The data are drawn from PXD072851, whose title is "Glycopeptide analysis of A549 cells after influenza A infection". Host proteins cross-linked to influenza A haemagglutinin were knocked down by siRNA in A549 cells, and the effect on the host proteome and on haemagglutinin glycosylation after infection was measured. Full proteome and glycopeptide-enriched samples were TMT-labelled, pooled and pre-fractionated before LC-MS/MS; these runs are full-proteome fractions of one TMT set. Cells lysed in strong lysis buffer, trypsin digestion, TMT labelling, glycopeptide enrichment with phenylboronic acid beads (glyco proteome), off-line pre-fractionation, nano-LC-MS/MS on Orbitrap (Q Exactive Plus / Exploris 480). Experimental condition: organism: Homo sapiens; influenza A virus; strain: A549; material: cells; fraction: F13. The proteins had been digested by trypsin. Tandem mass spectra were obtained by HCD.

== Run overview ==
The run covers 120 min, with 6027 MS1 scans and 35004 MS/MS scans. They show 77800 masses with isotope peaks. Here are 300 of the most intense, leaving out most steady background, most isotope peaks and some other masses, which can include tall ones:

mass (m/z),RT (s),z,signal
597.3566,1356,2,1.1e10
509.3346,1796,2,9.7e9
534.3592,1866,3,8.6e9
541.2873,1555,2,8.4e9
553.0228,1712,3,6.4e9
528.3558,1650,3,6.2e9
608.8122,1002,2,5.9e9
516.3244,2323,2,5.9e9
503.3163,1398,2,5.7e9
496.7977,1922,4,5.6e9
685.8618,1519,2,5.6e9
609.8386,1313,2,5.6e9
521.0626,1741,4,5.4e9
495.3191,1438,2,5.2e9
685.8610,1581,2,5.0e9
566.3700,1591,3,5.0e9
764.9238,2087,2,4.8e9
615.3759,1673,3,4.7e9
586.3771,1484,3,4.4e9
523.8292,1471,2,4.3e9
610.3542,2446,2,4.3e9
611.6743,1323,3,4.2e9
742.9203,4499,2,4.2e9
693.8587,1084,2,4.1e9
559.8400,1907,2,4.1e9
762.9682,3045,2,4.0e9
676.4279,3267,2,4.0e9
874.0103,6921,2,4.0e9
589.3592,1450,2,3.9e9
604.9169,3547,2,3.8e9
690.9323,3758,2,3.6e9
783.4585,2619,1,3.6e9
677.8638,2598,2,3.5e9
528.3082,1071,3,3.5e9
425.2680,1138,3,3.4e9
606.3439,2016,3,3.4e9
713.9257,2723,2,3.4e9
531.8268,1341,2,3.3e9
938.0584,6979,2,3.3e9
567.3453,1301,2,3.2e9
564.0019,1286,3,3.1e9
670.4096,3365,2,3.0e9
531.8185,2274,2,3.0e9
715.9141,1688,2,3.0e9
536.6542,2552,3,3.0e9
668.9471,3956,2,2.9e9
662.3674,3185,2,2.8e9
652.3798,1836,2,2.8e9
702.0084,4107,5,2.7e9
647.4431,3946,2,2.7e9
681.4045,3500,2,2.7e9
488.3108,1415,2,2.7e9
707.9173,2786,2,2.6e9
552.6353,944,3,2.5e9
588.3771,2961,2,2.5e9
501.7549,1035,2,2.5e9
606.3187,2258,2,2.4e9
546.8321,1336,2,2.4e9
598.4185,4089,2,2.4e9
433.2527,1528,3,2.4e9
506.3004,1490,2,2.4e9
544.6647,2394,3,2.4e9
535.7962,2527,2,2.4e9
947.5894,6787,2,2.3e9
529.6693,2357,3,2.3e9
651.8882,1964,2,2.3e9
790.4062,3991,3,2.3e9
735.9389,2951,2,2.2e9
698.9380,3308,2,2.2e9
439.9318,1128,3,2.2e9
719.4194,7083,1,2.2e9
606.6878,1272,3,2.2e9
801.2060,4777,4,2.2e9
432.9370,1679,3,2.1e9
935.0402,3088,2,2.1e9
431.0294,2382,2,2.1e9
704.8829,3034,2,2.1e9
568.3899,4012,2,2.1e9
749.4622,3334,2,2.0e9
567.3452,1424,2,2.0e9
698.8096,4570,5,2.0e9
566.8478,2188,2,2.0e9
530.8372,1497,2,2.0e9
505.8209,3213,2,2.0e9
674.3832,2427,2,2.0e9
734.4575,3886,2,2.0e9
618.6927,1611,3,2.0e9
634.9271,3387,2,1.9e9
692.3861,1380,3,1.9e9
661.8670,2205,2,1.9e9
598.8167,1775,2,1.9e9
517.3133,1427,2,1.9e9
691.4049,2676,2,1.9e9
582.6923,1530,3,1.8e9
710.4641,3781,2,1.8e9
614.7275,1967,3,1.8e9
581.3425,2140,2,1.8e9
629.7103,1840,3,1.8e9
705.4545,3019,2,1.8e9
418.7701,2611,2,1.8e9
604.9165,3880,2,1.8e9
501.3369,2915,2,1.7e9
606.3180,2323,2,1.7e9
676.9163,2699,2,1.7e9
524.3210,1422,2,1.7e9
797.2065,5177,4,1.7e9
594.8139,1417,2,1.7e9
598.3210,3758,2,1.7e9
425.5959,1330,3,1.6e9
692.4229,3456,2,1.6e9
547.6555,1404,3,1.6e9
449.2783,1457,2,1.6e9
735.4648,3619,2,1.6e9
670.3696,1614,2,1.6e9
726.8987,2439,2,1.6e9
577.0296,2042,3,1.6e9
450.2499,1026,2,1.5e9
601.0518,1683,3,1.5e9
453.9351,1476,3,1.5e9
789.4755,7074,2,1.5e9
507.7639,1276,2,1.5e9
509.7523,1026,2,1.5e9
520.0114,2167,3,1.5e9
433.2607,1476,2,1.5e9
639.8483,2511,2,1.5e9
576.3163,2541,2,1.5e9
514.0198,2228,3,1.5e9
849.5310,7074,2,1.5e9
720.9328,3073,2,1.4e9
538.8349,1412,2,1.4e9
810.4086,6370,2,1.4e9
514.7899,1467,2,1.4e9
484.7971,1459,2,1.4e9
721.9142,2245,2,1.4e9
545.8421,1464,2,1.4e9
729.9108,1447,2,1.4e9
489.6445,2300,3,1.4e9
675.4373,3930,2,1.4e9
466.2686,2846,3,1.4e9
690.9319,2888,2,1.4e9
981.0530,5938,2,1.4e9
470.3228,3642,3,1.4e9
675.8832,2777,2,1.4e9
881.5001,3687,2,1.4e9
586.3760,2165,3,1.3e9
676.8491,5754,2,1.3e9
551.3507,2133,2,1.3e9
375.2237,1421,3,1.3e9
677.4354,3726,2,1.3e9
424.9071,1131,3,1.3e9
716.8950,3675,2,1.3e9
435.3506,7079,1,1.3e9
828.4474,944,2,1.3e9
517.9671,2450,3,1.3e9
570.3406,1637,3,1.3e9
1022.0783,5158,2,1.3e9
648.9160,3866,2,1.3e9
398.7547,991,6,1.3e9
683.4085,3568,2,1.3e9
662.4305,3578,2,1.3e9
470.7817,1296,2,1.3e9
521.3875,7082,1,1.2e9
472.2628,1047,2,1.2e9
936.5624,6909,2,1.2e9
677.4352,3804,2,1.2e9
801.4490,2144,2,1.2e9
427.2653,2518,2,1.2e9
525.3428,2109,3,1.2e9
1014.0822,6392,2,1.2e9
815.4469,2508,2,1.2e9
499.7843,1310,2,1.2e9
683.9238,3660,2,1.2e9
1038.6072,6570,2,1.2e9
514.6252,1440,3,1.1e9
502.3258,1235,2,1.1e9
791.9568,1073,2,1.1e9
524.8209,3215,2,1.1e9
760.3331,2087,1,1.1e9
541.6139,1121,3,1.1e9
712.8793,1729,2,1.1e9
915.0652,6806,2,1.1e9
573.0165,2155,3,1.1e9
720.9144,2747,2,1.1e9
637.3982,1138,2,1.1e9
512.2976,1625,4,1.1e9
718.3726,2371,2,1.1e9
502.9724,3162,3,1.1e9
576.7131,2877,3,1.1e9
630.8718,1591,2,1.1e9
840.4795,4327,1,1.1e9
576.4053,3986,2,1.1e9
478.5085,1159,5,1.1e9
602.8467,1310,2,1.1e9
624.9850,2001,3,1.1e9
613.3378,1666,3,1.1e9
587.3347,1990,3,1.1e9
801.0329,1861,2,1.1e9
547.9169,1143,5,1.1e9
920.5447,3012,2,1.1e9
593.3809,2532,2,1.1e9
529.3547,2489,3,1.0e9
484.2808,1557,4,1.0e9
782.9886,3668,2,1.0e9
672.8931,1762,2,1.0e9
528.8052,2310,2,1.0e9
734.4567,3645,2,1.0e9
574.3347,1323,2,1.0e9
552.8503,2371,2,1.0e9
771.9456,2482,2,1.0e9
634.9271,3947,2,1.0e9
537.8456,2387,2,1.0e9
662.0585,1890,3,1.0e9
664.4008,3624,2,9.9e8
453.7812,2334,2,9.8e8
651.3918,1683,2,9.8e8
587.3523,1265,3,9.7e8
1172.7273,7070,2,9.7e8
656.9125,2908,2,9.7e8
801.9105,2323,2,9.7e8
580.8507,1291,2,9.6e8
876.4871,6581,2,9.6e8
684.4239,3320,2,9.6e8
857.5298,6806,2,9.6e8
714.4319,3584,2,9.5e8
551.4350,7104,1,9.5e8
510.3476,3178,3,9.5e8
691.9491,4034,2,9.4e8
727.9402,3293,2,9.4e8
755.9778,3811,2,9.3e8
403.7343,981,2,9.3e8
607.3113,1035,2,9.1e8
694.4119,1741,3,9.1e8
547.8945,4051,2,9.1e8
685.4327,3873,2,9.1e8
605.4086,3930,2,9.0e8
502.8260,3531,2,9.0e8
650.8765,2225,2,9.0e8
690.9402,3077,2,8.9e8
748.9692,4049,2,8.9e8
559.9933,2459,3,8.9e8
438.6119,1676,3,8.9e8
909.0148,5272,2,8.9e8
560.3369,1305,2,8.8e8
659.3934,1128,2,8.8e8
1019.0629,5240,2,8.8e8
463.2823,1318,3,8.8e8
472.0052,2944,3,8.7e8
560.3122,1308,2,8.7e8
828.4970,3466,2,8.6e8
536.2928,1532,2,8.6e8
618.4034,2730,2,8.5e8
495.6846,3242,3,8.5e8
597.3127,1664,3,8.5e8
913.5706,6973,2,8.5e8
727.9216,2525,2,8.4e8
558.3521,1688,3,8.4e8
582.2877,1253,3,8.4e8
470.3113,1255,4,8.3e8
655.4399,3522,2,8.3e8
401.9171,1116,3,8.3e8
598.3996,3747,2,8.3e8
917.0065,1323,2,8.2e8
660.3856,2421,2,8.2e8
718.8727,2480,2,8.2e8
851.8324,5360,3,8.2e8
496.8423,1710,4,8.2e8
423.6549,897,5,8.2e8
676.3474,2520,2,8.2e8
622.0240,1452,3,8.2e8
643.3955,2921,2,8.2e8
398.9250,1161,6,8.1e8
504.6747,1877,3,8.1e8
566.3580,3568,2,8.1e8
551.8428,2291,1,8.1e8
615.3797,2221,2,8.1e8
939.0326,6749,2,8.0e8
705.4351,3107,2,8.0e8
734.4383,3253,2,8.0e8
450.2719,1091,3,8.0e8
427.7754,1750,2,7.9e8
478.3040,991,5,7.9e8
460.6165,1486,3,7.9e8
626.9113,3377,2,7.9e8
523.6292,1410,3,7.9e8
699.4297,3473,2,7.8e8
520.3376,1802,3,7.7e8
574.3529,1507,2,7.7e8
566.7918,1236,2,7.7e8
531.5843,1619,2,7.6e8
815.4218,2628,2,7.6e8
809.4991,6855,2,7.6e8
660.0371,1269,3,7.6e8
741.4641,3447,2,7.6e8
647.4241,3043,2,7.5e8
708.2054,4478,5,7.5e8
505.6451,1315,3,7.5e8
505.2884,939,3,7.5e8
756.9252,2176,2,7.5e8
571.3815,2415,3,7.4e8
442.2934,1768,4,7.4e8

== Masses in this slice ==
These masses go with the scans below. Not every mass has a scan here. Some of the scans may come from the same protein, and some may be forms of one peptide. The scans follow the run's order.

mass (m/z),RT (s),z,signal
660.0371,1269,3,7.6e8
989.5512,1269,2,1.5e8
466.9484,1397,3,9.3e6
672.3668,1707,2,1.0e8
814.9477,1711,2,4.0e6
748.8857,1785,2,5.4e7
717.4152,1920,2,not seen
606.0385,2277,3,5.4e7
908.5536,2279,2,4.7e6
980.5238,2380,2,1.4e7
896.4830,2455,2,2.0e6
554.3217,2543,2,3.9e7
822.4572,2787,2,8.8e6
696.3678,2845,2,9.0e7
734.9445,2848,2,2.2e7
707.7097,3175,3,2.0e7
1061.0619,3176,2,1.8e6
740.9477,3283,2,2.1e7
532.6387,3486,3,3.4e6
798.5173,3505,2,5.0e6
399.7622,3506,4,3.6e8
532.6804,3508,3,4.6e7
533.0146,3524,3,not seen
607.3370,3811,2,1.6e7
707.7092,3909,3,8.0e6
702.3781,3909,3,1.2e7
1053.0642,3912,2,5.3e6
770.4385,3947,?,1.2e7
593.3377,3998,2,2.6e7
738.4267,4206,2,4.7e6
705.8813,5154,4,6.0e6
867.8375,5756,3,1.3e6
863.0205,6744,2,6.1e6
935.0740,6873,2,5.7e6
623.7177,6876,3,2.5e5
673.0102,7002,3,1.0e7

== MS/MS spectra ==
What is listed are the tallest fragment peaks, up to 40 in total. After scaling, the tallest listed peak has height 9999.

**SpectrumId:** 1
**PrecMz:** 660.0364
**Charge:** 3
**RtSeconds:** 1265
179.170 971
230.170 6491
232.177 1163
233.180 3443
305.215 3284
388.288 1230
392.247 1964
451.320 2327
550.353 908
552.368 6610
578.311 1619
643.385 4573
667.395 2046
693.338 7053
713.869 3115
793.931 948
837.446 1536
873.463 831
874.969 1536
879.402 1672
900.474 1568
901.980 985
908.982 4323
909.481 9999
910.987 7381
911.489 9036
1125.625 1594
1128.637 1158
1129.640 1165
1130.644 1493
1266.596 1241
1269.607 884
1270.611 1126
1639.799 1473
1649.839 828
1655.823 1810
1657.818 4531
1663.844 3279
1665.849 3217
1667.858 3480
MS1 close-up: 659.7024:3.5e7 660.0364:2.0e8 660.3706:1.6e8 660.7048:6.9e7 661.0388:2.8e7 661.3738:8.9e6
Candidate sequences:
- (+304.21)-SGEDGEK(+304.21)DTK(+304.21) - 99%
Source protein: Matrin-3 (MATR3, P43243)
Fragment matches: 451.32: y1, 552.37: y2, 667.40: y3, 550.35: y4 2+, 643.39: y6 2+, 793.93: y9 2+, 392.25: b1, 578.31: b3, 693.34: b4, 879.40: b6, 713.87: b8 2+, 305.22: tag ion

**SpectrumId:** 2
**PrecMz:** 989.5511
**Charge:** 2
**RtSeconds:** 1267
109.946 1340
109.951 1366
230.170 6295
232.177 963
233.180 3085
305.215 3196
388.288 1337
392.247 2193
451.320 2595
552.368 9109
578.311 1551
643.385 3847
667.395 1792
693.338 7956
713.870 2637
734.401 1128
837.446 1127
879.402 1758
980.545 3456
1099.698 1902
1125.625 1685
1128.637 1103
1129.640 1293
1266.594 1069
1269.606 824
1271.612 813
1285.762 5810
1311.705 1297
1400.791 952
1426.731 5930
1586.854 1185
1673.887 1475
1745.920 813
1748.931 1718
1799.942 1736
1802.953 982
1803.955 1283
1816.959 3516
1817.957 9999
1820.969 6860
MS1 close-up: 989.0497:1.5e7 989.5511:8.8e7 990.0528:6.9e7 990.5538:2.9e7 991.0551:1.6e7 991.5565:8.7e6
The same neutral mass as scan 1, at another charge and at about the same time. Shared peaks include scan 1's b3, b4, b6, b8 2+, y1, y2, y3 and y6 2+.
Candidate sequences:
- (+304.21)-SGEDGEK(+304.21)DTK(+304.21) - 99%
Source protein: Matrin-3 (MATR3, P43243)
Fragment matches: 451.32: y1, 552.37: y2, 667.40: y3, 1099.70: y4, 1285.76: y6, 643.39: y6 2+, 1400.79: y7, 1586.85: y9, 392.25: b1, 578.31: b3, 693.34: b4, 879.40: b6, 1311.71: b7, 1426.73: b8, 713.87: b8 2+, 980.55: parent-H2O 2+, 734.40: int(DGEK(+304.21)), 305.22: tag ion

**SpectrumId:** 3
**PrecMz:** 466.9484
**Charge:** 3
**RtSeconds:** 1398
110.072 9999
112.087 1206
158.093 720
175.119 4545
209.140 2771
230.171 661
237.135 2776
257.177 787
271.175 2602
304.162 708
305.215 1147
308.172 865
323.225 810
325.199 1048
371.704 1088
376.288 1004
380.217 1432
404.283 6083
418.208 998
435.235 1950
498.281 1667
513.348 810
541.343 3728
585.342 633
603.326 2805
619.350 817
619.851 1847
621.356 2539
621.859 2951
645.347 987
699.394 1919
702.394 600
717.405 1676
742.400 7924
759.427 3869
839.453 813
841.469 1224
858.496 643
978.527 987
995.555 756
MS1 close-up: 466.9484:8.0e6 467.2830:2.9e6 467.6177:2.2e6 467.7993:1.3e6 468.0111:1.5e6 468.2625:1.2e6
Candidate sequences:
- (+304.21)-VHVPARPYR - 99%
Source protein: Proliferation marker protein Ki-67 (MKI67, P46013)
Fragment matches: 175.12: y1, 435.24: y3, 759.43: y6, 380.22: y6 2+, 858.50: y7, 995.56: y8, 498.28: y8 2+, 404.28: b1, 541.34: b2, 271.18: b2 2+, 158.09: y1-NH3, 418.21: y3-NH3, 645.35: y5-NH3, 742.40: y6-NH3, 371.70: y6-NH3 2+, 841.47: y7-NH3, 978.53: y8-NH3, 376.29: a1, 513.35: a2, 209.14: int(HV-CO), 237.14: int(HV), 325.20: int(PAR), 110.07: H immonium, 112.09: R-NH3 immonium, 305.22: tag ion

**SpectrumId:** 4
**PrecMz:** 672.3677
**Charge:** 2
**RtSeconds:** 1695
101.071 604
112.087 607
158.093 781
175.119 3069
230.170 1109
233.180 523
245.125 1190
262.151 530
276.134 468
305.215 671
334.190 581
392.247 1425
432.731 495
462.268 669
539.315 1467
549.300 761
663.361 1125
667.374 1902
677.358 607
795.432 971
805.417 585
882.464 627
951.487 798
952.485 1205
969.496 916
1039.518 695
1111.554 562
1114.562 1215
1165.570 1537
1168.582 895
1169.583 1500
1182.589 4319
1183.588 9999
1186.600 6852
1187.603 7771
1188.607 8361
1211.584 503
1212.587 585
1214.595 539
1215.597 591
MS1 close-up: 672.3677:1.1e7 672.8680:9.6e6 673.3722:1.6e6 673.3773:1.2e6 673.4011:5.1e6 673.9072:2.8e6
Candidate sequences:
- (+304.21)-SFQQSSLSR - 99%
Source protein: Matrin-3 (MATR3, P43243)
Fragment matches: 175.12: y1, 262.15: y2, 462.27: y4, 549.30: y5, 677.36: y6, 805.42: y7, 952.49: y8, 392.25: b1, 539.32: b2, 667.37: b3, 795.43: b4, 882.46: b5, 969.50: b6, 158.09: y1-NH3, 245.13: y2-NH3, 951.49: b6-H2O, 663.36: parent-H2O 2+, 101.07: Q immonium, 112.09: R-NH3 immonium, 305.22: tag ion

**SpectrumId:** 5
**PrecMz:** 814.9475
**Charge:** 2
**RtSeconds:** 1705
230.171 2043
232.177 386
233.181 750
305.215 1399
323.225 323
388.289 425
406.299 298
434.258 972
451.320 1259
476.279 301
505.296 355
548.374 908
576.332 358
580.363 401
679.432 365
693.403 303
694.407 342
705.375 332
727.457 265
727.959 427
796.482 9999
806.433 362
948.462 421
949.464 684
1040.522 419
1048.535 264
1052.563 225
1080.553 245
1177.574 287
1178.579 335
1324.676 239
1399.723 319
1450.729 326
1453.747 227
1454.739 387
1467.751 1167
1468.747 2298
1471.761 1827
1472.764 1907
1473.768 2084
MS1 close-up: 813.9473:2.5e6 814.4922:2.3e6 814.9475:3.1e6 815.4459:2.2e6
Candidate sequences:
- (+304.21)-GNLGAGNGNLQGPR - 60%
- (+304.21)-TERDQNEK(+304.21) selected as M+1 - 15%
The evidence is split between these peptides.
Source protein: Matrin-3 (MATR3, P43243), if the peptide is right
Fragment matches, taking the likeliest candidate: 1040.52: y11, 476.28: b2, 1454.74: b13, 806.43: parent-NH3 2+, 305.22: tag ion
Likely also present: (+304.21)-EAAEQDVEK(+304.21) [z=2] - 451.32: y1, 505.30: b2, 576.33: b3, 580.36: y2, 679.43: y3, 705.38: b4, 948.46: b6

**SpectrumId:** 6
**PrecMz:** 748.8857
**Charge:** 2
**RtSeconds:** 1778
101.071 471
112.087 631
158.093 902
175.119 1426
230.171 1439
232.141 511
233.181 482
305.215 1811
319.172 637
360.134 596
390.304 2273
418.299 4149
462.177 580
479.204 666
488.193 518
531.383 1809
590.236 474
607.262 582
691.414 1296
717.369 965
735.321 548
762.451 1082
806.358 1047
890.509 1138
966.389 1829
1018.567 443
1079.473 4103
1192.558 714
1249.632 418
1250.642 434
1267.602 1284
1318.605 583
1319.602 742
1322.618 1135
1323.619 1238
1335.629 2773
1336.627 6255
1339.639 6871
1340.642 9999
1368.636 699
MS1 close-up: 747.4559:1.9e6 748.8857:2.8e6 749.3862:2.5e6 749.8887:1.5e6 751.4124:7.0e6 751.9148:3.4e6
Candidate sequences:
- (+304.21)-IIC(+57.02)AQQC(+57.02)SGR - 99%
Source protein: Epidermal growth factor receptor (EGFR, P00533)
Fragment matches: 175.12: y1, 232.14: y2, 319.17: y3, 479.20: y4, 607.26: y5, 735.32: y6, 806.36: y7, 966.39: y8, 1079.47: y9, 418.30: b1, 531.38: b2, 691.41: b3, 762.45: b4, 890.51: b5, 1018.57: b6, 158.09: y1-NH3, 462.18: y4-NH3, 590.24: y5-NH3, 390.30: a1, 360.13: int(C(+57.02)AQ), 488.19: int(C(+57.02)AQQ), 101.07: Q immonium, 112.09: R-NH3 immonium, 305.22: tag ion

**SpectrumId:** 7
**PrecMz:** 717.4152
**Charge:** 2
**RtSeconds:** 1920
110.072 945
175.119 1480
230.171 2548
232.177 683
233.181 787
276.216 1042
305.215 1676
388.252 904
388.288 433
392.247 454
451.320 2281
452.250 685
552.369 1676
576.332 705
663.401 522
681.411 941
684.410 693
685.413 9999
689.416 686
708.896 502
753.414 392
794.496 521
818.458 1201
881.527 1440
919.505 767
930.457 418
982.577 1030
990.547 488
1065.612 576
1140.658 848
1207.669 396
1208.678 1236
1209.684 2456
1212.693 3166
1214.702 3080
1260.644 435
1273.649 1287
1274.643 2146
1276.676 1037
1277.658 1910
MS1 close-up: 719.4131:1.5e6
Candidate sequences:
- (+304.21)-M(+15.99)TSLETK(+304.21) - 99%
Source protein: Proliferation marker protein Ki-67 (MKI67, P46013)
Fragment matches: 451.32: y1, 552.37: y2, 681.41: y3, 794.50: y4, 881.53: y5, 982.58: y6, 452.25: b1, 753.41: b4, 663.40: y3-H2O, 576.33: b3-CH4SO, 689.42: b4-CH4SO, 818.46: b5-CH4SO, 919.51: b6-CH4SO, 685.41: parent-CH4SO 2+, 708.90: parent-NH3 2+, 305.22: tag ion

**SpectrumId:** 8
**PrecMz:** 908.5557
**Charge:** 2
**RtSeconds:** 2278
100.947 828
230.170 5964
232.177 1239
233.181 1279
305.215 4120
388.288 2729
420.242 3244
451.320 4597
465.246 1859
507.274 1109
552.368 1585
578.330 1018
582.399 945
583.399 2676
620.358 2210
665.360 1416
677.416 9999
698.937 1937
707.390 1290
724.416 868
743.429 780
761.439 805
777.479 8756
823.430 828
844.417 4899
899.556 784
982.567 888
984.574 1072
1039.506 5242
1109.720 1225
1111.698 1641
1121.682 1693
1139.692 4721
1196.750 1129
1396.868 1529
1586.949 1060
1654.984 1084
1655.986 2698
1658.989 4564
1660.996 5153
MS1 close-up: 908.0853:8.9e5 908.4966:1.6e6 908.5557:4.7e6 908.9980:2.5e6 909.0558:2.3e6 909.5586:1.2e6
Candidate sequences:
- (+304.21)-DSLSK(+304.21)PEK(+304.21) - 99%
Source protein: Proliferation marker protein Ki-67 (MKI67, P46013)
Fragment matches: 451.32: y1, 677.42: y3, 1109.72: y4, 1196.75: y5, 1396.87: y7, 698.94: y7 2+, 420.24: b1, 507.27: b2, 620.36: b3, 707.39: b4, 1139.69: b5, 1121.68: b5-H2O, 1111.70: a5, 899.56: parent-H2O 2+, 305.22: tag ion
Likely also present: (+304.21)-C(+57.02)LSSATDPQTK(+304.21) [z=2] - 552.37: y2, 578.33: b2, 665.36: b3, 777.48: y4, 823.43: b5, 1039.51: b7

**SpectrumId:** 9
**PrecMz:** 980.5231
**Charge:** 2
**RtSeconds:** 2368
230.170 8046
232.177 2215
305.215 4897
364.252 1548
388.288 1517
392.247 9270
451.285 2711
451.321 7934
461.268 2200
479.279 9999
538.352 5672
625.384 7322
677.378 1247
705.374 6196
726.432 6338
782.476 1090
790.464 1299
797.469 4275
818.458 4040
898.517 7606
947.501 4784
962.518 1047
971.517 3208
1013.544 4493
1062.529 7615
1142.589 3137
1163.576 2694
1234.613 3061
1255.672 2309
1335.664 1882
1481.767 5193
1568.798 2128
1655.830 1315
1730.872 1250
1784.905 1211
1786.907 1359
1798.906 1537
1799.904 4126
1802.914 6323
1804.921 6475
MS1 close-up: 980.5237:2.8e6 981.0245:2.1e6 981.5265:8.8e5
Candidate sequences:
- (+304.21)-SSPELEDTATSSK(+304.21) - 99%
Source protein: Proliferation marker protein Ki-67 (MKI67, P46013)
Fragment matches: 451.32: y1, 538.35: y2, 625.38: y3, 726.43: y4, 797.47: y5, 898.52: y6, 1013.54: y7, 1142.59: y8, 1255.67: y9, 1481.77: y11, 1568.80: y12, 392.25: b1, 479.28: b2, 705.37: b4, 818.46: b5, 947.50: b6, 1062.53: b7, 1163.58: b8, 1234.61: b9, 1335.66: b10, 461.27: b2-H2O, 364.25: a1, 451.29: a2, 677.38: a4, 790.46: a5, 971.52: parent-H2O 2+, 305.22: tag ion

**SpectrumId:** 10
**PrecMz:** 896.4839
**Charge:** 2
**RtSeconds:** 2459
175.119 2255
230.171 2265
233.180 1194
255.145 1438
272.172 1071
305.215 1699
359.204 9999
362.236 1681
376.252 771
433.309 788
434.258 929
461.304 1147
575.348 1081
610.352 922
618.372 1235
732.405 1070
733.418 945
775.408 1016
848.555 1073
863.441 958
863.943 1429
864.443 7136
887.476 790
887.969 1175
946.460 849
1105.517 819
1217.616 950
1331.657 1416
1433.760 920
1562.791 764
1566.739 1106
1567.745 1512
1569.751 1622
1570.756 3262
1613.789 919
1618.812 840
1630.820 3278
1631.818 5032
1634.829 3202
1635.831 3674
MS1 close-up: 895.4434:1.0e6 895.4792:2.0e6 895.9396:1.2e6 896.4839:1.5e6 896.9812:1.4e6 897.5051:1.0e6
Candidate sequences:
- (+304.21)-GVNGTLTSNVADSPR - 99%
Source protein: Translocating chain-associated membrane protein 1 (TRAM1, Q15629)
Fragment matches: 175.12: y1, 272.17: y2, 359.20: y3, 946.46: y9, 1217.62: y12, 1331.66: y13, 362.24: b1, 461.30: b2, 575.35: b3, 733.42: b5, 1433.76: b12, 255.15: y2-NH3, 433.31: a2, 887.48: parent-H2O 2+, 887.97: parent-NH3 2+, 305.22: tag ion

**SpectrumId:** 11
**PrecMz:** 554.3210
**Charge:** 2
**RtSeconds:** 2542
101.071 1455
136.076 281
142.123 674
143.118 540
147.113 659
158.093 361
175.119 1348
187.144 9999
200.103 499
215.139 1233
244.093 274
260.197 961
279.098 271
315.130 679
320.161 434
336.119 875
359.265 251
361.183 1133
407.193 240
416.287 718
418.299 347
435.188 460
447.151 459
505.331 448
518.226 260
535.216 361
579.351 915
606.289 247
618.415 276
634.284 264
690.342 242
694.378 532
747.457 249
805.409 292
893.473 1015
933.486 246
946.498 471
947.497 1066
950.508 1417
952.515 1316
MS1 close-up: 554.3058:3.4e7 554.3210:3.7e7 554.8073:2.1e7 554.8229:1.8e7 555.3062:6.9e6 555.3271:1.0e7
Candidate sequences:
- (+304.21)-LSLEGER - 65%
- (+304.21)-LSLEADR - 25%
The evidence is split between these peptides.
Source protein: Nuclear pore complex protein Nup214 (NUP214, P35658), if the peptide is right
Fragment matches, taking the likeliest candidate: 175.12: y1, 361.18: y3, 690.34: y6, 418.30: b1, 505.33: b2, 618.42: b3, 747.46: b4, 158.09: y1-NH3

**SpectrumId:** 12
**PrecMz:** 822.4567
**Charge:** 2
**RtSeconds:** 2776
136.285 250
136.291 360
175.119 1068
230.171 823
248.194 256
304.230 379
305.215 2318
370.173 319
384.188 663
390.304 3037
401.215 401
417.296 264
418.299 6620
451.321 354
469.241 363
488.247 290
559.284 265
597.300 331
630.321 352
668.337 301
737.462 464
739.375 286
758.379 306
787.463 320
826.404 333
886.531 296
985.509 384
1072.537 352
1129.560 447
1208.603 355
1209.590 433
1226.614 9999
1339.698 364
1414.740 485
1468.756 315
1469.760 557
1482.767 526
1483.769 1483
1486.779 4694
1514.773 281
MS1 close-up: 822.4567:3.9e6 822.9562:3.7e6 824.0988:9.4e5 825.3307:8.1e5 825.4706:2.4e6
Candidate sequences:
- (+304.21)-LPGSGAVQAASPER - 99%
Source protein: Threonylcarbamoyl-AMP synthase (YRDC, Q86U90)
Fragment matches: 175.12: y1, 401.22: y3, 488.25: y4, 559.28: y5, 630.32: y6, 758.38: y7, 985.51: y10, 1072.54: y11, 1129.56: y12, 1226.61: y13, 418.30: b1, 787.46: b6, 886.53: b7, 384.19: y3-NH3, 1208.60: y13-H2O, 1209.59: y13-NH3, 390.30: a1, 370.17: int(PGSGA), 469.24: int(PGSGAV), 305.22: tag ion

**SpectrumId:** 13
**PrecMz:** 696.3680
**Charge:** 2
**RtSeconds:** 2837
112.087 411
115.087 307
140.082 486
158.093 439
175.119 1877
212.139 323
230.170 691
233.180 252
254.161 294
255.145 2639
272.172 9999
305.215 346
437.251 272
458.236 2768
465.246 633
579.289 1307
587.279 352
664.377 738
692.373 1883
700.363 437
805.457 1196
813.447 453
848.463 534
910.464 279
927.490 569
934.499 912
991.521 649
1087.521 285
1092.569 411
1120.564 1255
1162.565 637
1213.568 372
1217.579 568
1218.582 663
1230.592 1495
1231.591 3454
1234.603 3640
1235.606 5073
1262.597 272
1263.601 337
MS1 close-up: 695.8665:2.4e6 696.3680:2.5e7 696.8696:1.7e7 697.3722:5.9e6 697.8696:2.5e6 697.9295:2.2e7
Candidate sequences:
- (+304.21)-C(+57.02)NLLEGEPR - 99%
Source protein: Epidermal growth factor receptor (EGFR, P00533)
Fragment matches: 175.12: y1, 272.17: y2, 458.24: y4, 587.28: y5, 700.36: y6, 813.45: y7, 927.49: y8, 465.25: b1, 579.29: b2, 692.37: b3, 805.46: b4, 934.50: b5, 991.52: b6, 1120.56: b7, 158.09: y1-NH3, 254.16: y2-H2O, 255.15: y2-NH3, 910.46: y8-NH3, 437.25: a1, 664.38: a3, 1092.57: a7, 112.09: R-NH3 immonium, 305.22: tag ion

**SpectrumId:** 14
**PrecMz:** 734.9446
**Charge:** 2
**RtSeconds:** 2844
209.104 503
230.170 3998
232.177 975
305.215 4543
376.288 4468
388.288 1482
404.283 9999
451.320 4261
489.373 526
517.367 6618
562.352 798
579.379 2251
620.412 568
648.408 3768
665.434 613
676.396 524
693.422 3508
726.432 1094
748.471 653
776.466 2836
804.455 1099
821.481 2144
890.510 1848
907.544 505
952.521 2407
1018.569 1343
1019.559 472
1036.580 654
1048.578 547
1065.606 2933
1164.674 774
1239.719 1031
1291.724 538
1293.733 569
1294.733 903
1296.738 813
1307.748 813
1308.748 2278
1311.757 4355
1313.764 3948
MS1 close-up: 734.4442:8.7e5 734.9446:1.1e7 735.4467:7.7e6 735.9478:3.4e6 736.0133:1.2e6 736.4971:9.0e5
Candidate sequences:
- (+304.21)-VLMQNQK(+304.21) - 99%
Source protein: Proliferation marker protein Ki-67 (MKI67, P46013)
Fragment matches: 451.32: y1, 579.38: y2, 693.42: y3, 821.48: y4, 952.52: y5, 1065.61: y6, 404.28: b1, 517.37: b2, 648.41: b3, 776.47: b4, 890.51: b5, 1018.57: b6, 562.35: y2-NH3, 676.40: y3-NH3, 804.46: y4-NH3, 1048.58: y6-NH3, 376.29: a1, 489.37: a2, 620.41: a3, 748.47: a4, 726.43: parent-NH3 2+, 305.22: tag ion

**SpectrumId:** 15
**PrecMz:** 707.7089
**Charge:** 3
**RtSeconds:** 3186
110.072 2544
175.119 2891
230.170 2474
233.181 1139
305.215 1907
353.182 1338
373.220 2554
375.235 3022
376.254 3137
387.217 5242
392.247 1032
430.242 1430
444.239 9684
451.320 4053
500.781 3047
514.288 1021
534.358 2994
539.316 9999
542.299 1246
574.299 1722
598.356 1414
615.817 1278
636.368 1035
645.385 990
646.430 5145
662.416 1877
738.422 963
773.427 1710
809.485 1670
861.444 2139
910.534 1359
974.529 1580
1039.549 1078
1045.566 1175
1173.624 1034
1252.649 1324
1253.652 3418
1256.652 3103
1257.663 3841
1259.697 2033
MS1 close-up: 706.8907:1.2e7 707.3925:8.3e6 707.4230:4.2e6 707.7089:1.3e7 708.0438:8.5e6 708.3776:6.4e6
Candidate sequences:
- (+304.21)-AYPHNLM(+15.99)TFQM(+15.99)K(+304.21) - 99%
Source protein: Translocating chain-associated membrane protein 1 (TRAM1, Q15629)
Fragment matches: 451.32: y1, 598.36: y2, 974.53: y5, 376.25: b1, 539.32: b2, 636.37: b3, 773.43: b4, 387.22: b4 2+, 444.24: b5 2+, 500.78: b6 2+, 574.30: b7 2+, 534.36: y2-CH4SO, 662.42: y3-CH4SO, 809.49: y4-CH4SO, 910.53: y5-CH4SO, 615.82: b8-H2O 2+, 110.07: H immonium, 305.22: tag ion

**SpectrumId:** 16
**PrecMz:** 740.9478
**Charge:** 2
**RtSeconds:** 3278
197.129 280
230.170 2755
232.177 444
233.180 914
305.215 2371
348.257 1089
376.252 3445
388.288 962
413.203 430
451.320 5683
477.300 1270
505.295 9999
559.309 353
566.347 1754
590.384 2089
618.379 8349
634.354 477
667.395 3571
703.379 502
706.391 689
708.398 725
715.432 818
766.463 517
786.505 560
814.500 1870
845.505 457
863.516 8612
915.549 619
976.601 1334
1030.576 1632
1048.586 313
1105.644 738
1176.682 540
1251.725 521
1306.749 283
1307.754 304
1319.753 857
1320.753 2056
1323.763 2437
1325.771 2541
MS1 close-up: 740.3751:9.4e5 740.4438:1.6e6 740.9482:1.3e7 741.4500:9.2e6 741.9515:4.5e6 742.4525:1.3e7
Candidate sequences:
- (+304.21)-AELPVTDK(+304.21) - 99%
Source protein: Nuclear pore complex protein Nup214 (NUP214, P35658)
Fragment matches: 451.32: y1, 566.35: y2, 667.40: y3, 766.46: y4, 863.52: y5, 976.60: y6, 1105.64: y7, 376.25: b1, 505.30: b2, 618.38: b3, 715.43: b4, 814.50: b5, 915.55: b6, 1030.58: b7, 845.51: y5-H2O, 348.26: a1, 477.30: a2, 590.38: a3, 786.51: a5, 197.13: int(PV), 413.20: int(PVTD), 305.22: tag ion

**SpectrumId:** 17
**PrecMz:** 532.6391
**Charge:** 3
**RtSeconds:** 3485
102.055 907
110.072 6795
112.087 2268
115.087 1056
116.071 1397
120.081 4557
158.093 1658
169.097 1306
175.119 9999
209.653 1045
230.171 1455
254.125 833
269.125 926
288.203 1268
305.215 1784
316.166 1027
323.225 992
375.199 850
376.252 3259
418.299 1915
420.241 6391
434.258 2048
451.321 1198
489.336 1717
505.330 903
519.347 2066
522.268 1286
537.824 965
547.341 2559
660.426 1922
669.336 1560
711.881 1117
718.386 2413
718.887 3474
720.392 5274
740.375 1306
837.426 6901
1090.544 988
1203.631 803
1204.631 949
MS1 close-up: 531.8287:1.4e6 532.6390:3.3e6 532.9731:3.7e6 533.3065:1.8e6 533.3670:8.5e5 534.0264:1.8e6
Candidate sequences: no confident match

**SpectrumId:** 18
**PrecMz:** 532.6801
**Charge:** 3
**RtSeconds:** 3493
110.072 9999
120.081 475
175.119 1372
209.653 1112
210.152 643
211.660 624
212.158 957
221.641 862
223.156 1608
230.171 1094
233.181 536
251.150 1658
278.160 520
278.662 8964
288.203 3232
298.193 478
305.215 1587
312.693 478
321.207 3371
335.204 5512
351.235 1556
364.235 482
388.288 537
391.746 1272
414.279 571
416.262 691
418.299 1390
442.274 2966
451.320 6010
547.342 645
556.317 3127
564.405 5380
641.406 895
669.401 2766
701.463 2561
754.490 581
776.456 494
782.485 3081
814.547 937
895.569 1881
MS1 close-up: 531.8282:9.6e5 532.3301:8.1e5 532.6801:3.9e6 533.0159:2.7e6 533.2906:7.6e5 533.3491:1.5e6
Candidate sequences:
- (+304.21)-HNLLLHLK(+304.21) - 99%
Source protein: Endoribonuclease LACTB2 (LACTB2, Q53H82)
Fragment matches: 451.32: y1, 564.41: y2, 701.46: y3, 351.24: y3 2+, 814.55: y4, 442.27: b1, 221.64: b1 2+, 556.32: b2, 278.66: b2 2+, 669.40: b3, 335.20: b3 2+, 782.49: b4, 391.75: b4 2+, 895.57: b5, 414.28: a1, 641.41: a3, 754.49: a4, 223.16: int(LH-CO), 251.15: int(LH), 364.24: int(LLH), 110.07: H immonium, 305.22: tag ion

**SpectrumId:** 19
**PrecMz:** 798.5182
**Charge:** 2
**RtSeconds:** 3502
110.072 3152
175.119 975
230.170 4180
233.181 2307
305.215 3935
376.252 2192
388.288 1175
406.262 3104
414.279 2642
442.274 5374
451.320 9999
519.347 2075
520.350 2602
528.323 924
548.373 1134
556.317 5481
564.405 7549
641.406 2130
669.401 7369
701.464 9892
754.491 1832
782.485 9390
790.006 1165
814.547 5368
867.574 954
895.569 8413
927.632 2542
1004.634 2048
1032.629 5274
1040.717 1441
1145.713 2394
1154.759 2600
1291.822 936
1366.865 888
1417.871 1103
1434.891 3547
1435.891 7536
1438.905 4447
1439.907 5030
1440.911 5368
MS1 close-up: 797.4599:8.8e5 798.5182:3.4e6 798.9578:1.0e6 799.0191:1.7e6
Same neutral mass as scan 18, at another charge and at about the same time. Recurring here: scan 18's b2, b3, b4, b5, y1, y2, y3 and y4.
Candidate sequences:
- (+304.21)-HNLLLHLK(+304.21) - 99%
Source protein: Endoribonuclease LACTB2 (LACTB2, Q53H82)
Fragment matches: 451.32: y1, 564.41: y2, 701.46: y3, 814.55: y4, 927.63: y5, 1040.72: y6, 1154.76: y7, 442.27: b1, 556.32: b2, 669.40: b3, 782.49: b4, 895.57: b5, 1032.63: b6, 1145.71: b7, 414.28: a1, 528.32: a2, 641.41: a3, 754.49: a4, 867.57: a5, 1004.63: a6, 790.01: parent-NH3 2+, 110.07: H immonium, 305.22: tag ion

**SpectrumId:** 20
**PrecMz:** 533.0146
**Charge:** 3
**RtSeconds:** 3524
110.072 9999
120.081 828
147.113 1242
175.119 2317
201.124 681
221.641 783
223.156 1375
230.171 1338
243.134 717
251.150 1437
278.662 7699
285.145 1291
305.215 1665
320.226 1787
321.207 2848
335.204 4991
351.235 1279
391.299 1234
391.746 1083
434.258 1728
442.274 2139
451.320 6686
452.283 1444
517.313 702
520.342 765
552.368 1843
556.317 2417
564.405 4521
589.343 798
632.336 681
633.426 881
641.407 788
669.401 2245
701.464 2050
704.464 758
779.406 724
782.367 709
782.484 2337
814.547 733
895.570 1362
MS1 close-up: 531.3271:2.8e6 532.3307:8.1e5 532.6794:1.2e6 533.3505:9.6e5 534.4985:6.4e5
Candidate sequences:
- (+304.21)-HNLLLHLK(+304.21) selected as M+1 - 99%
Source protein: Endoribonuclease LACTB2 (LACTB2, Q53H82)
Fragment matches: 451.32: y1, 564.41: y2, 701.46: y3, 351.24: y3 2+, 814.55: y4, 442.27: b1, 221.64: b1 2+, 556.32: b2, 278.66: b2 2+, 669.40: b3, 335.20: b3 2+, 782.48: b4, 391.75: b4 2+, 895.57: b5, 641.41: a3, 223.16: int(LH-CO), 251.15: int(LH), 110.07: H immonium, 305.22: tag ion

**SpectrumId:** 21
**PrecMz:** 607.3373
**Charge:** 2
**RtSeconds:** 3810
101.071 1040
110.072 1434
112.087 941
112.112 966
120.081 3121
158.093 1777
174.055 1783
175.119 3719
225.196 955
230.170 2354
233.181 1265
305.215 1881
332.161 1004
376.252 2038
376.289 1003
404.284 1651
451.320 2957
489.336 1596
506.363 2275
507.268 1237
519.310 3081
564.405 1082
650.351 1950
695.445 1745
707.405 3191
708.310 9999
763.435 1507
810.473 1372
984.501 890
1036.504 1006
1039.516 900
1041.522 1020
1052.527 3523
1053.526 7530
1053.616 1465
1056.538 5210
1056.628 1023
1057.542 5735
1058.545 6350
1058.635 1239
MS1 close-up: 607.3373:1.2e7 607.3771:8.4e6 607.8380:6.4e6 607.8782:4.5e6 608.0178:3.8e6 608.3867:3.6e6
Candidate sequences:
- (+304.21)-ALW(+31.99)FQGR - 90%
Source protein: Matrin-3 (MATR3, P43243)
Fragment matches: 175.12: y1, 507.27: y4, 376.25: b1, 489.34: b2, 707.41: b3, 158.09: y1-NH3, 708.31: y5-NH3, 101.07: Q immonium, 112.09: R-NH3 immonium, 120.08: F immonium, 305.22: tag ion

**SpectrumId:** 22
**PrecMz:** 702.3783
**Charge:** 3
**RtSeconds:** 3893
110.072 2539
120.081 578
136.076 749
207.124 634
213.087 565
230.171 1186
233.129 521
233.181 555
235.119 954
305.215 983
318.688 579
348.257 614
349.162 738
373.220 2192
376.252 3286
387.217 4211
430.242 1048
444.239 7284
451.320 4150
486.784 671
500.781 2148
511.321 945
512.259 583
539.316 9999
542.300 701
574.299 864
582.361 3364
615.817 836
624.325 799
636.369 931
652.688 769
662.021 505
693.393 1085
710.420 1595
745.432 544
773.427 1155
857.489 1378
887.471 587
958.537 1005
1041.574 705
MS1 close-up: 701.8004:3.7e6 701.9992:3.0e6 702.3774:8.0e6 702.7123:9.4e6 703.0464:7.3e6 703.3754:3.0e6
Compared with scan 15, this peptide measures about 15.99 Da lighter. Shared peaks include scan 15's b2, b3, b4, b4 2+, b5 2+, b6 2+, b7 2+ and y1. Moved by the same mass: scan 15's y2 to 582.36, y5 to 958.54.
Candidate sequences:
- (+304.21)-AYPHNLM(+15.99)TFQMK(+304.21) - 99%
Source protein: Translocating chain-associated membrane protein 1 (TRAM1, Q15629)
Fragment matches: 451.32: y1, 582.36: y2, 710.42: y3, 857.49: y4, 958.54: y5, 376.25: b1, 539.32: b2, 636.37: b3, 773.43: b4, 387.22: b4 2+, 887.47: b5, 444.24: b5 2+, 500.78: b6 2+, 574.30: b7 2+, 693.39: y3-NH3, 1041.57: y6-CH4SO, 615.82: b8-H2O 2+, 348.26: a1, 511.32: a2, 745.43: a4, 207.12: int(PH-CO), 235.12: int(PH), 349.16: int(PHN), 110.07: H immonium, 120.08: F immonium, 136.08: Y immonium, 305.22: tag ion

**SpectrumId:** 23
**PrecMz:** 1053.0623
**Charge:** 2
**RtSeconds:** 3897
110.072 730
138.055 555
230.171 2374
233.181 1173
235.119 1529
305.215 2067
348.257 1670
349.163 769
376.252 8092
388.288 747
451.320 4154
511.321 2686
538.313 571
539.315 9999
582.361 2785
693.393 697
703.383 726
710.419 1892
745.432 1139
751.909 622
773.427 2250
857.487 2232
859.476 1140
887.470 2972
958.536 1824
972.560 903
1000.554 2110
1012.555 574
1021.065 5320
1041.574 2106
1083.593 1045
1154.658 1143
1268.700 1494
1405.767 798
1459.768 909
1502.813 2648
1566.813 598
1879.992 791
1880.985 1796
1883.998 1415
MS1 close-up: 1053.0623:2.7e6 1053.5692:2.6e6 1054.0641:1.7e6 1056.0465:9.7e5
Same neutral mass as scan 22, in a different charge state and at about the same time. Recurring here: that scan's b2, b4, b5, y1, y2, y3, y4 and y5.
Candidate sequences:
- (+304.21)-AYPHNLM(+15.99)TFQMK(+304.21) - 99%
Source protein: Translocating chain-associated membrane protein 1 (TRAM1, Q15629)
Fragment matches: 451.32: y1, 582.36: y2, 710.42: y3, 857.49: y4, 958.54: y5, 1566.81: y10, 376.25: b1, 539.32: b2, 773.43: b4, 887.47: b5, 1000.55: b6, 693.39: y3-NH3, 1041.57: y6-CH4SO, 1154.66: y7-CH4SO, 1268.70: y8-CH4SO, 1405.77: y9-CH4SO, 1502.81: y10-CH4SO, 1083.59: b7-CH4SO, 1459.77: b10-CH4SO, 348.26: a1, 511.32: a2, 745.43: a4, 859.48: a5, 972.56: a6, 1021.07: parent-CH4SO 2+, 235.12: int(PH), 349.16: int(PHN), 110.07: H immonium, 305.22: tag ion

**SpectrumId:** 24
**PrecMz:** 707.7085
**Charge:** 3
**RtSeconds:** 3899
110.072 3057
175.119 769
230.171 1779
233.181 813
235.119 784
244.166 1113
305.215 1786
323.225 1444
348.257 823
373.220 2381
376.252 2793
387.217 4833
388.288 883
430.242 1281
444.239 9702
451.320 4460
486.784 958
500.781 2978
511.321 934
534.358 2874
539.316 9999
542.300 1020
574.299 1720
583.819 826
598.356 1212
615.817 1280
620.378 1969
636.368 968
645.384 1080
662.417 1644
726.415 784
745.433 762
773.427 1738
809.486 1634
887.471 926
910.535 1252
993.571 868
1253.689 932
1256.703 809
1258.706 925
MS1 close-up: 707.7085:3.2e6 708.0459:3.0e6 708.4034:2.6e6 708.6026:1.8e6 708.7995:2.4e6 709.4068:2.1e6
The same precursor as scan 15, but 12 min later. Shared peaks include scan 15's b3, b4, b4 2+, b5 2+, b6 2+, b7 2+, y1 and y2.
Candidate sequences:
- (+304.21)-AYPHNLM(+15.99)TFQM(+15.99)K(+304.21) - 99%
Source protein: Translocating chain-associated membrane protein 1 (TRAM1, Q15629)
Fragment matches: 451.32: y1, 598.36: y2, 726.42: y3, 376.25: b1, 539.32: b2, 636.37: b3, 773.43: b4, 387.22: b4 2+, 887.47: b5, 444.24: b5 2+, 500.78: b6 2+, 574.30: b7 2+, 534.36: y2-CH4SO, 662.42: y3-CH4SO, 809.49: y4-CH4SO, 910.54: y5-CH4SO, 615.82: b8-H2O 2+, 348.26: a1, 511.32: a2, 745.43: a4, 235.12: int(PH), 110.07: H immonium, 305.22: tag ion

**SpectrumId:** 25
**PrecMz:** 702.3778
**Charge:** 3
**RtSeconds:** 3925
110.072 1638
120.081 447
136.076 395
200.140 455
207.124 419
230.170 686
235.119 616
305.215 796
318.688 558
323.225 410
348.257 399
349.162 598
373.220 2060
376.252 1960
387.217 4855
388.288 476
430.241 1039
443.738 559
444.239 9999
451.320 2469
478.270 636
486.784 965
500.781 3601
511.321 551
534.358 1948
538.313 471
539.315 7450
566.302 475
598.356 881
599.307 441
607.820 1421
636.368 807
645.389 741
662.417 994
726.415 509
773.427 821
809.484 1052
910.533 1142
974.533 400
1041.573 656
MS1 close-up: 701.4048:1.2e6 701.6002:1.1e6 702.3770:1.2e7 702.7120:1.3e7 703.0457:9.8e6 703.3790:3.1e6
Same precursor as scan 22. A modification may sit on another residue here, which would move the fragments between the two sites. The peaks in common include scan 22's b1, b2, b3, b4, b4 2+, b5 2+, b6 2+ and y1.
Candidate sequences:
- (+304.21)-AYPHNLMTFQM(+15.99)K(+304.21) - 99%
Source protein: Translocating chain-associated membrane protein 1 (TRAM1, Q15629)
Fragment matches: 451.32: y1, 598.36: y2, 726.42: y3, 974.53: y5, 376.25: b1, 539.32: b2, 636.37: b3, 773.43: b4, 387.22: b4 2+, 444.24: b5 2+, 500.78: b6 2+, 566.30: b7 2+, 534.36: y2-CH4SO, 662.42: y3-CH4SO, 809.48: y4-CH4SO, 910.53: y5-CH4SO, 1041.57: y6-CH4SO, 607.82: b8-H2O 2+, 348.26: a1, 511.32: a2, 207.12: int(PH-CO), 235.12: int(PH), 349.16: int(PHN), 110.07: H immonium, 120.08: F immonium, 136.08: Y immonium, 305.22: tag ion

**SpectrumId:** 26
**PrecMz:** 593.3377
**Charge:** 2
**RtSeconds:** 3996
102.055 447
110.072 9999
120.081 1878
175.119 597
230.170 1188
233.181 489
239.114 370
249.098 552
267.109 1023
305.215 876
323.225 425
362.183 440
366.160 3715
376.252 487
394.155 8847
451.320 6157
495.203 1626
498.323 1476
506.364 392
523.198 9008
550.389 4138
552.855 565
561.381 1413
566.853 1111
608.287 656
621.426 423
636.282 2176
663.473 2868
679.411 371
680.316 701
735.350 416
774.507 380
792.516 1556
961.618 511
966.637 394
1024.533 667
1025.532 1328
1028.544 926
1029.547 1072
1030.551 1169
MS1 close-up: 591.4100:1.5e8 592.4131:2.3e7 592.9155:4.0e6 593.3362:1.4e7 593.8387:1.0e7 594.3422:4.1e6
Candidate sequences: unknown

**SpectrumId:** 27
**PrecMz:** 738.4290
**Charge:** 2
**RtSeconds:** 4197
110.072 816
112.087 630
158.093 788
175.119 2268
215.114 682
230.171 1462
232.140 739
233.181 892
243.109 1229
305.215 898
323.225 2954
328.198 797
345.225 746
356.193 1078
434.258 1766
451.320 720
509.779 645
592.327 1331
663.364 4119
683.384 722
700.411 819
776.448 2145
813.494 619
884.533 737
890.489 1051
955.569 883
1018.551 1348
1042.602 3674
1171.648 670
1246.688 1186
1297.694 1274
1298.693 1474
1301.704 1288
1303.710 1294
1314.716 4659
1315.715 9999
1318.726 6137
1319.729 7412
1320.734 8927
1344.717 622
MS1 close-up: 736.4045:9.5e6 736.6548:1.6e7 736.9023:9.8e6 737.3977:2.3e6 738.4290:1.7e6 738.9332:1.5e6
Candidate sequences:
- (+304.21)-ESAAINQILGR - 99%
Source protein: Lymphoid enhancer-binding factor 1 (LEF1, Q9UJU2) (or a close relative)
Fragment matches: 175.12: y1, 232.14: y2, 345.23: y3, 700.41: y6, 813.49: y7, 884.53: y8, 955.57: y9, 1042.60: y10, 434.26: b1, 592.33: b3, 663.36: b4, 776.45: b5, 890.49: b6, 1018.55: b7, 158.09: y1-NH3, 215.11: y2-NH3, 328.20: y3-NH3, 683.38: y6-NH3, 356.19: int(INQ), 112.09: R-NH3 immonium, 305.22: tag ion

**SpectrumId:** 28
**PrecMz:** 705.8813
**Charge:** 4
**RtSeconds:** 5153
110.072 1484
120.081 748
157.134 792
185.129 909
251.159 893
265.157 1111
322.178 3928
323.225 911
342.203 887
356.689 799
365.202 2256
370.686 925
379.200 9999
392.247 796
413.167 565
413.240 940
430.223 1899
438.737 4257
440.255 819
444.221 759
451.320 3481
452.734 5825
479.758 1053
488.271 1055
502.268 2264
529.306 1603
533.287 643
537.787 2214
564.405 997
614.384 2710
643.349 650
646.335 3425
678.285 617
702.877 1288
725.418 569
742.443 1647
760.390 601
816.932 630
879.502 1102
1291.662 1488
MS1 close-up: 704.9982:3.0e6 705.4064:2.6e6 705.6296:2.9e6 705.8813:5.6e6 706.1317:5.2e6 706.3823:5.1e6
Candidate sequences:
- (+304.21)-SHNNFVAILDLPEGEHQYK(+304.21) selected as M+1 - 90%
Fragment matches: 451.32: y1, 614.38: y2, 742.44: y3, 879.50: y4, 440.26: y4 2+, 533.29: y6 2+, 1291.66: y8, 646.34: y8 2+, 702.88: y9 2+, 760.39: y10 2+, 816.93: y11 2+, 392.25: b1, 529.31: b2, 265.16: b2 2+, 643.35: b3, 322.18: b3 2+, 379.20: b4 2+, 452.73: b5 2+, 502.27: b6 2+, 537.79: b7 2+, 725.42: y3-NH3, 370.69: b4-NH3 2+, 444.22: b5-NH3 2+, 157.13: int(AI-CO), 185.13: int(AI), 342.20: int(ILD), 413.17: int(PEGE), 413.24: int(AILD), 678.29: int(PEGEHQ), 110.07: H immonium, 120.08: F immonium

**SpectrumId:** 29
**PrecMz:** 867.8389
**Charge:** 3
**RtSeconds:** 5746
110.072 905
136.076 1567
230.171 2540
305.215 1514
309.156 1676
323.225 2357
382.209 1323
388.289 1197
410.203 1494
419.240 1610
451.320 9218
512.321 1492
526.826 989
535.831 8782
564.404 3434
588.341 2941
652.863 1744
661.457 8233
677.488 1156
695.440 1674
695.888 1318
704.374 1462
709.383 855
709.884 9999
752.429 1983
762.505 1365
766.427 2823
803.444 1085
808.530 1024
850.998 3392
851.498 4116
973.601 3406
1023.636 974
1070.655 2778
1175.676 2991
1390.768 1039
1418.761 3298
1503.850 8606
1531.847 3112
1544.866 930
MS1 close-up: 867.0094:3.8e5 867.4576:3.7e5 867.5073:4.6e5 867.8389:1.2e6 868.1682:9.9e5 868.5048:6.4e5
Candidate sequences:
- (+304.21)-LRPELFDENLPPNTPLK(+304.21) - 99%
Source protein: Proliferation marker protein Ki-67 (MKI67, P46013)
Fragment matches: 451.32: y1, 564.40: y2, 661.46: y3, 762.51: y4, 973.60: y6, 1070.66: y7, 535.83: y7 2+, 1175.68: b7, 588.34: b7 2+, 652.86: b8 2+, 1418.76: b9, 709.88: b9 2+, 1531.85: b10, 766.43: b10 2+, 526.83: y7-H2O 2+, 1390.77: a9, 1503.85: a10, 309.16: int(PPN), 410.20: int(PPNT), 305.22: tag ion

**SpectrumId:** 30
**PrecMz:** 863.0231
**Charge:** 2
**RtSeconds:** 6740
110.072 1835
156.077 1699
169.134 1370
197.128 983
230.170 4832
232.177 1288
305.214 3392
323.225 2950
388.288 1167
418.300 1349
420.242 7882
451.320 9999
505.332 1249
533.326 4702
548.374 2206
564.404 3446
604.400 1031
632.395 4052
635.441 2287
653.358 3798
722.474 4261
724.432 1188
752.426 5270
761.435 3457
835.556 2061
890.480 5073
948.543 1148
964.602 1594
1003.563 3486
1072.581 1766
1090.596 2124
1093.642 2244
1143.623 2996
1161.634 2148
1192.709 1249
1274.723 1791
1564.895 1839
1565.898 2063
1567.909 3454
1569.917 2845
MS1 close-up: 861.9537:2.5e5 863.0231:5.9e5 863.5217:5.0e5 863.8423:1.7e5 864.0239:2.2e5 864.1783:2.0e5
Candidate sequences:
- (+304.21)-DIVEELSALK(+304.21) - 99%
Source protein: Proliferation marker protein Ki-67 (MKI67, P46013)
Fragment matches: 451.32: y1, 564.40: y2, 635.44: y3, 722.47: y4, 835.56: y5, 964.60: y6, 1093.64: y7, 1192.71: y8, 420.24: b1, 533.33: b2, 632.40: b3, 761.44: b4, 890.48: b5, 1003.56: b6, 1090.60: b7, 1161.63: b8, 1274.72: b9, 1072.58: b7-H2O, 1143.62: b8-H2O, 505.33: a2, 604.40: a3, 305.21: tag ion

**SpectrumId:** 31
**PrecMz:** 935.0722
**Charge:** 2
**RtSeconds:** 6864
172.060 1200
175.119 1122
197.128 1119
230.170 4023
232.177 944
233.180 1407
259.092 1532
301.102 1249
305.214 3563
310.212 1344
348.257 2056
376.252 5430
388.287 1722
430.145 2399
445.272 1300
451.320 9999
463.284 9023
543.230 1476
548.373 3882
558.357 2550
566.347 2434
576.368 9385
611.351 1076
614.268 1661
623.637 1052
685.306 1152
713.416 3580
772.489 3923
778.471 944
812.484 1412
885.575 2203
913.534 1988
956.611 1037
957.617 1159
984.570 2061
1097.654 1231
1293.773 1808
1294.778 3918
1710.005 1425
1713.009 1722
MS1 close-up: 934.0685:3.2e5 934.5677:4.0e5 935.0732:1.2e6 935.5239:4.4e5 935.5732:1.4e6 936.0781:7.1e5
Candidate sequences:
- (+304.21)-ASLPVIATVFDK(+304.21) - 99%
Source protein: Regulator of MON1-CCZ1 complex (RMC1, Q96DM3)
Fragment matches: 451.32: y1, 566.35: y2, 713.42: y3, 812.48: y4, 913.53: y5, 984.57: y6, 1097.65: y7, 1293.77: y9, 376.25: b1, 463.28: b2, 576.37: b3, 772.49: b5, 885.58: b6, 956.61: b7, 445.27: b2-H2O, 558.36: b3-H2O, 348.26: a1, 548.37: a3, 197.13: int(PV), 310.21: int(LPV), 305.21: tag ion, 957.62: b7 isotope

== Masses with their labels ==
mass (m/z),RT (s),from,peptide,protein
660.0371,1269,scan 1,(+304.21)-SGEDGEK(+304.21)DTK(+304.21),MATR3
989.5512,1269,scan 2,(+304.21)-SGEDGEK(+304.21)DTK(+304.21),MATR3
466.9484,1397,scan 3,(+304.21)-VHVPARPYR,MKI67
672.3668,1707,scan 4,(+304.21)-SFQQSSLSR,MATR3
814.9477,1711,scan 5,(+304.21)-GNLGAGNGNLQGPR (uncertain),"MATR3, if the peptide is right"
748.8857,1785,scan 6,(+304.21)-IIC(+57.02)AQQC(+57.02)SGR,EGFR
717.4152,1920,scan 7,(+304.21)-M(+15.99)TSLETK(+304.21),MKI67
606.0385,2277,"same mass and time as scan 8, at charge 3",(+304.21)-DSLSK(+304.21)PEK(+304.21),MKI67
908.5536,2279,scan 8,(+304.21)-DSLSK(+304.21)PEK(+304.21),MKI67
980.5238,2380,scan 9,(+304.21)-SSPELEDTATSSK(+304.21),MKI67
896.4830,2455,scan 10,(+304.21)-GVNGTLTSNVADSPR,TRAM1
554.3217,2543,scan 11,(+304.21)-LSLEGER (uncertain),"NUP214, if the peptide is right"
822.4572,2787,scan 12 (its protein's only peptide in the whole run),(+304.21)-LPGSGAVQAASPER,YRDC (rests on one peptide)
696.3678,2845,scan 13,(+304.21)-C(+57.02)NLLEGEPR,EGFR
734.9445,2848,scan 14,(+304.21)-VLMQNQK(+304.21),MKI67
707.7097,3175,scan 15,(+304.21)-AYPHNLM(+15.99)TFQM(+15.99)K(+304.21),TRAM1
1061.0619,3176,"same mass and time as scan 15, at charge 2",(+304.21)-AYPHNLM(+15.99)TFQM(+15.99)K(+304.21),TRAM1
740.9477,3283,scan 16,(+304.21)-AELPVTDK(+304.21),NUP214
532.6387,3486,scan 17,no label,-
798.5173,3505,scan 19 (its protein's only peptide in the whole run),(+304.21)-HNLLLHLK(+304.21),LACTB2 (rests on one peptide)
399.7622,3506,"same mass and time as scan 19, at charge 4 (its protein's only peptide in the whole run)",(+304.21)-HNLLLHLK(+304.21),LACTB2 (rests on one peptide)
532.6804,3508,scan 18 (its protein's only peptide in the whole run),(+304.21)-HNLLLHLK(+304.21),LACTB2 (rests on one peptide)
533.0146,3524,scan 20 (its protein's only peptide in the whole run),(+304.21)-HNLLLHLK(+304.21) selected as M+1,LACTB2 (rests on one peptide)
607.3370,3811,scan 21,(+304.21)-ALW(+31.99)FQGR,MATR3
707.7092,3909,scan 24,(+304.21)-AYPHNLM(+15.99)TFQM(+15.99)K(+304.21),TRAM1
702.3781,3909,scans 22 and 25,(+304.21)-AYPHNLM(+15.99)TFQMK(+304.21),TRAM1
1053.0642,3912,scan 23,(+304.21)-AYPHNLM(+15.99)TFQMK(+304.21),TRAM1
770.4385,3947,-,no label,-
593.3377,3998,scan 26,no label,-
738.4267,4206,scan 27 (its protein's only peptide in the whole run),(+304.21)-ESAAINQILGR,LEF1 (or a close relative) (rests on one peptide)
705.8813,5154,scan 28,(+304.21)-SHNNFVAILDLPEGEHQYK(+304.21) selected as M+1,-
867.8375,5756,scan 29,(+304.21)-LRPELFDENLPPNTPLK(+304.21),MKI67
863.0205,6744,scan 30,(+304.21)-DIVEELSALK(+304.21),MKI67
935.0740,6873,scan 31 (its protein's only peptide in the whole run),(+304.21)-ASLPVIATVFDK(+304.21),RMC1 (rests on one peptide)
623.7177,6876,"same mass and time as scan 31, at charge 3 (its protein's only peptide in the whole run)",(+304.21)-ASLPVIATVFDK(+304.21),RMC1 (rests on one peptide)
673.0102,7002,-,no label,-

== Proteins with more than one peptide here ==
- Scans 1, 2, 4 and 21: 3 peptides of Matrin-3 (MATR3, P43243). These scans cover residues 4-12, 556-562 and 631-640 of its 847 residues. Scan 5 may belong here too.
- Scans 3, 7, 8, 9, 14, 29 and 30: 7 peptides of Proliferation marker protein Ki-67 (MKI67, P46013). These scans cover residues 459-466, 512-528, 727-735, 851-857, 2129-2138, 2827-2839 and 3181-3187 of its 3256 residues.
- Scans 6 and 13: 2 peptides of Epidermal growth factor receptor (EGFR, P00533). These scans cover residues 213-222 and 539-547 of its 1210 residues.
- Scans 10, 15, 22, 23, 24 and 25: 2 peptides of Translocating chain-associated membrane protein 1 (TRAM1, Q15629). These scans cover residues 155-166 and 353-367 of its 374 residues.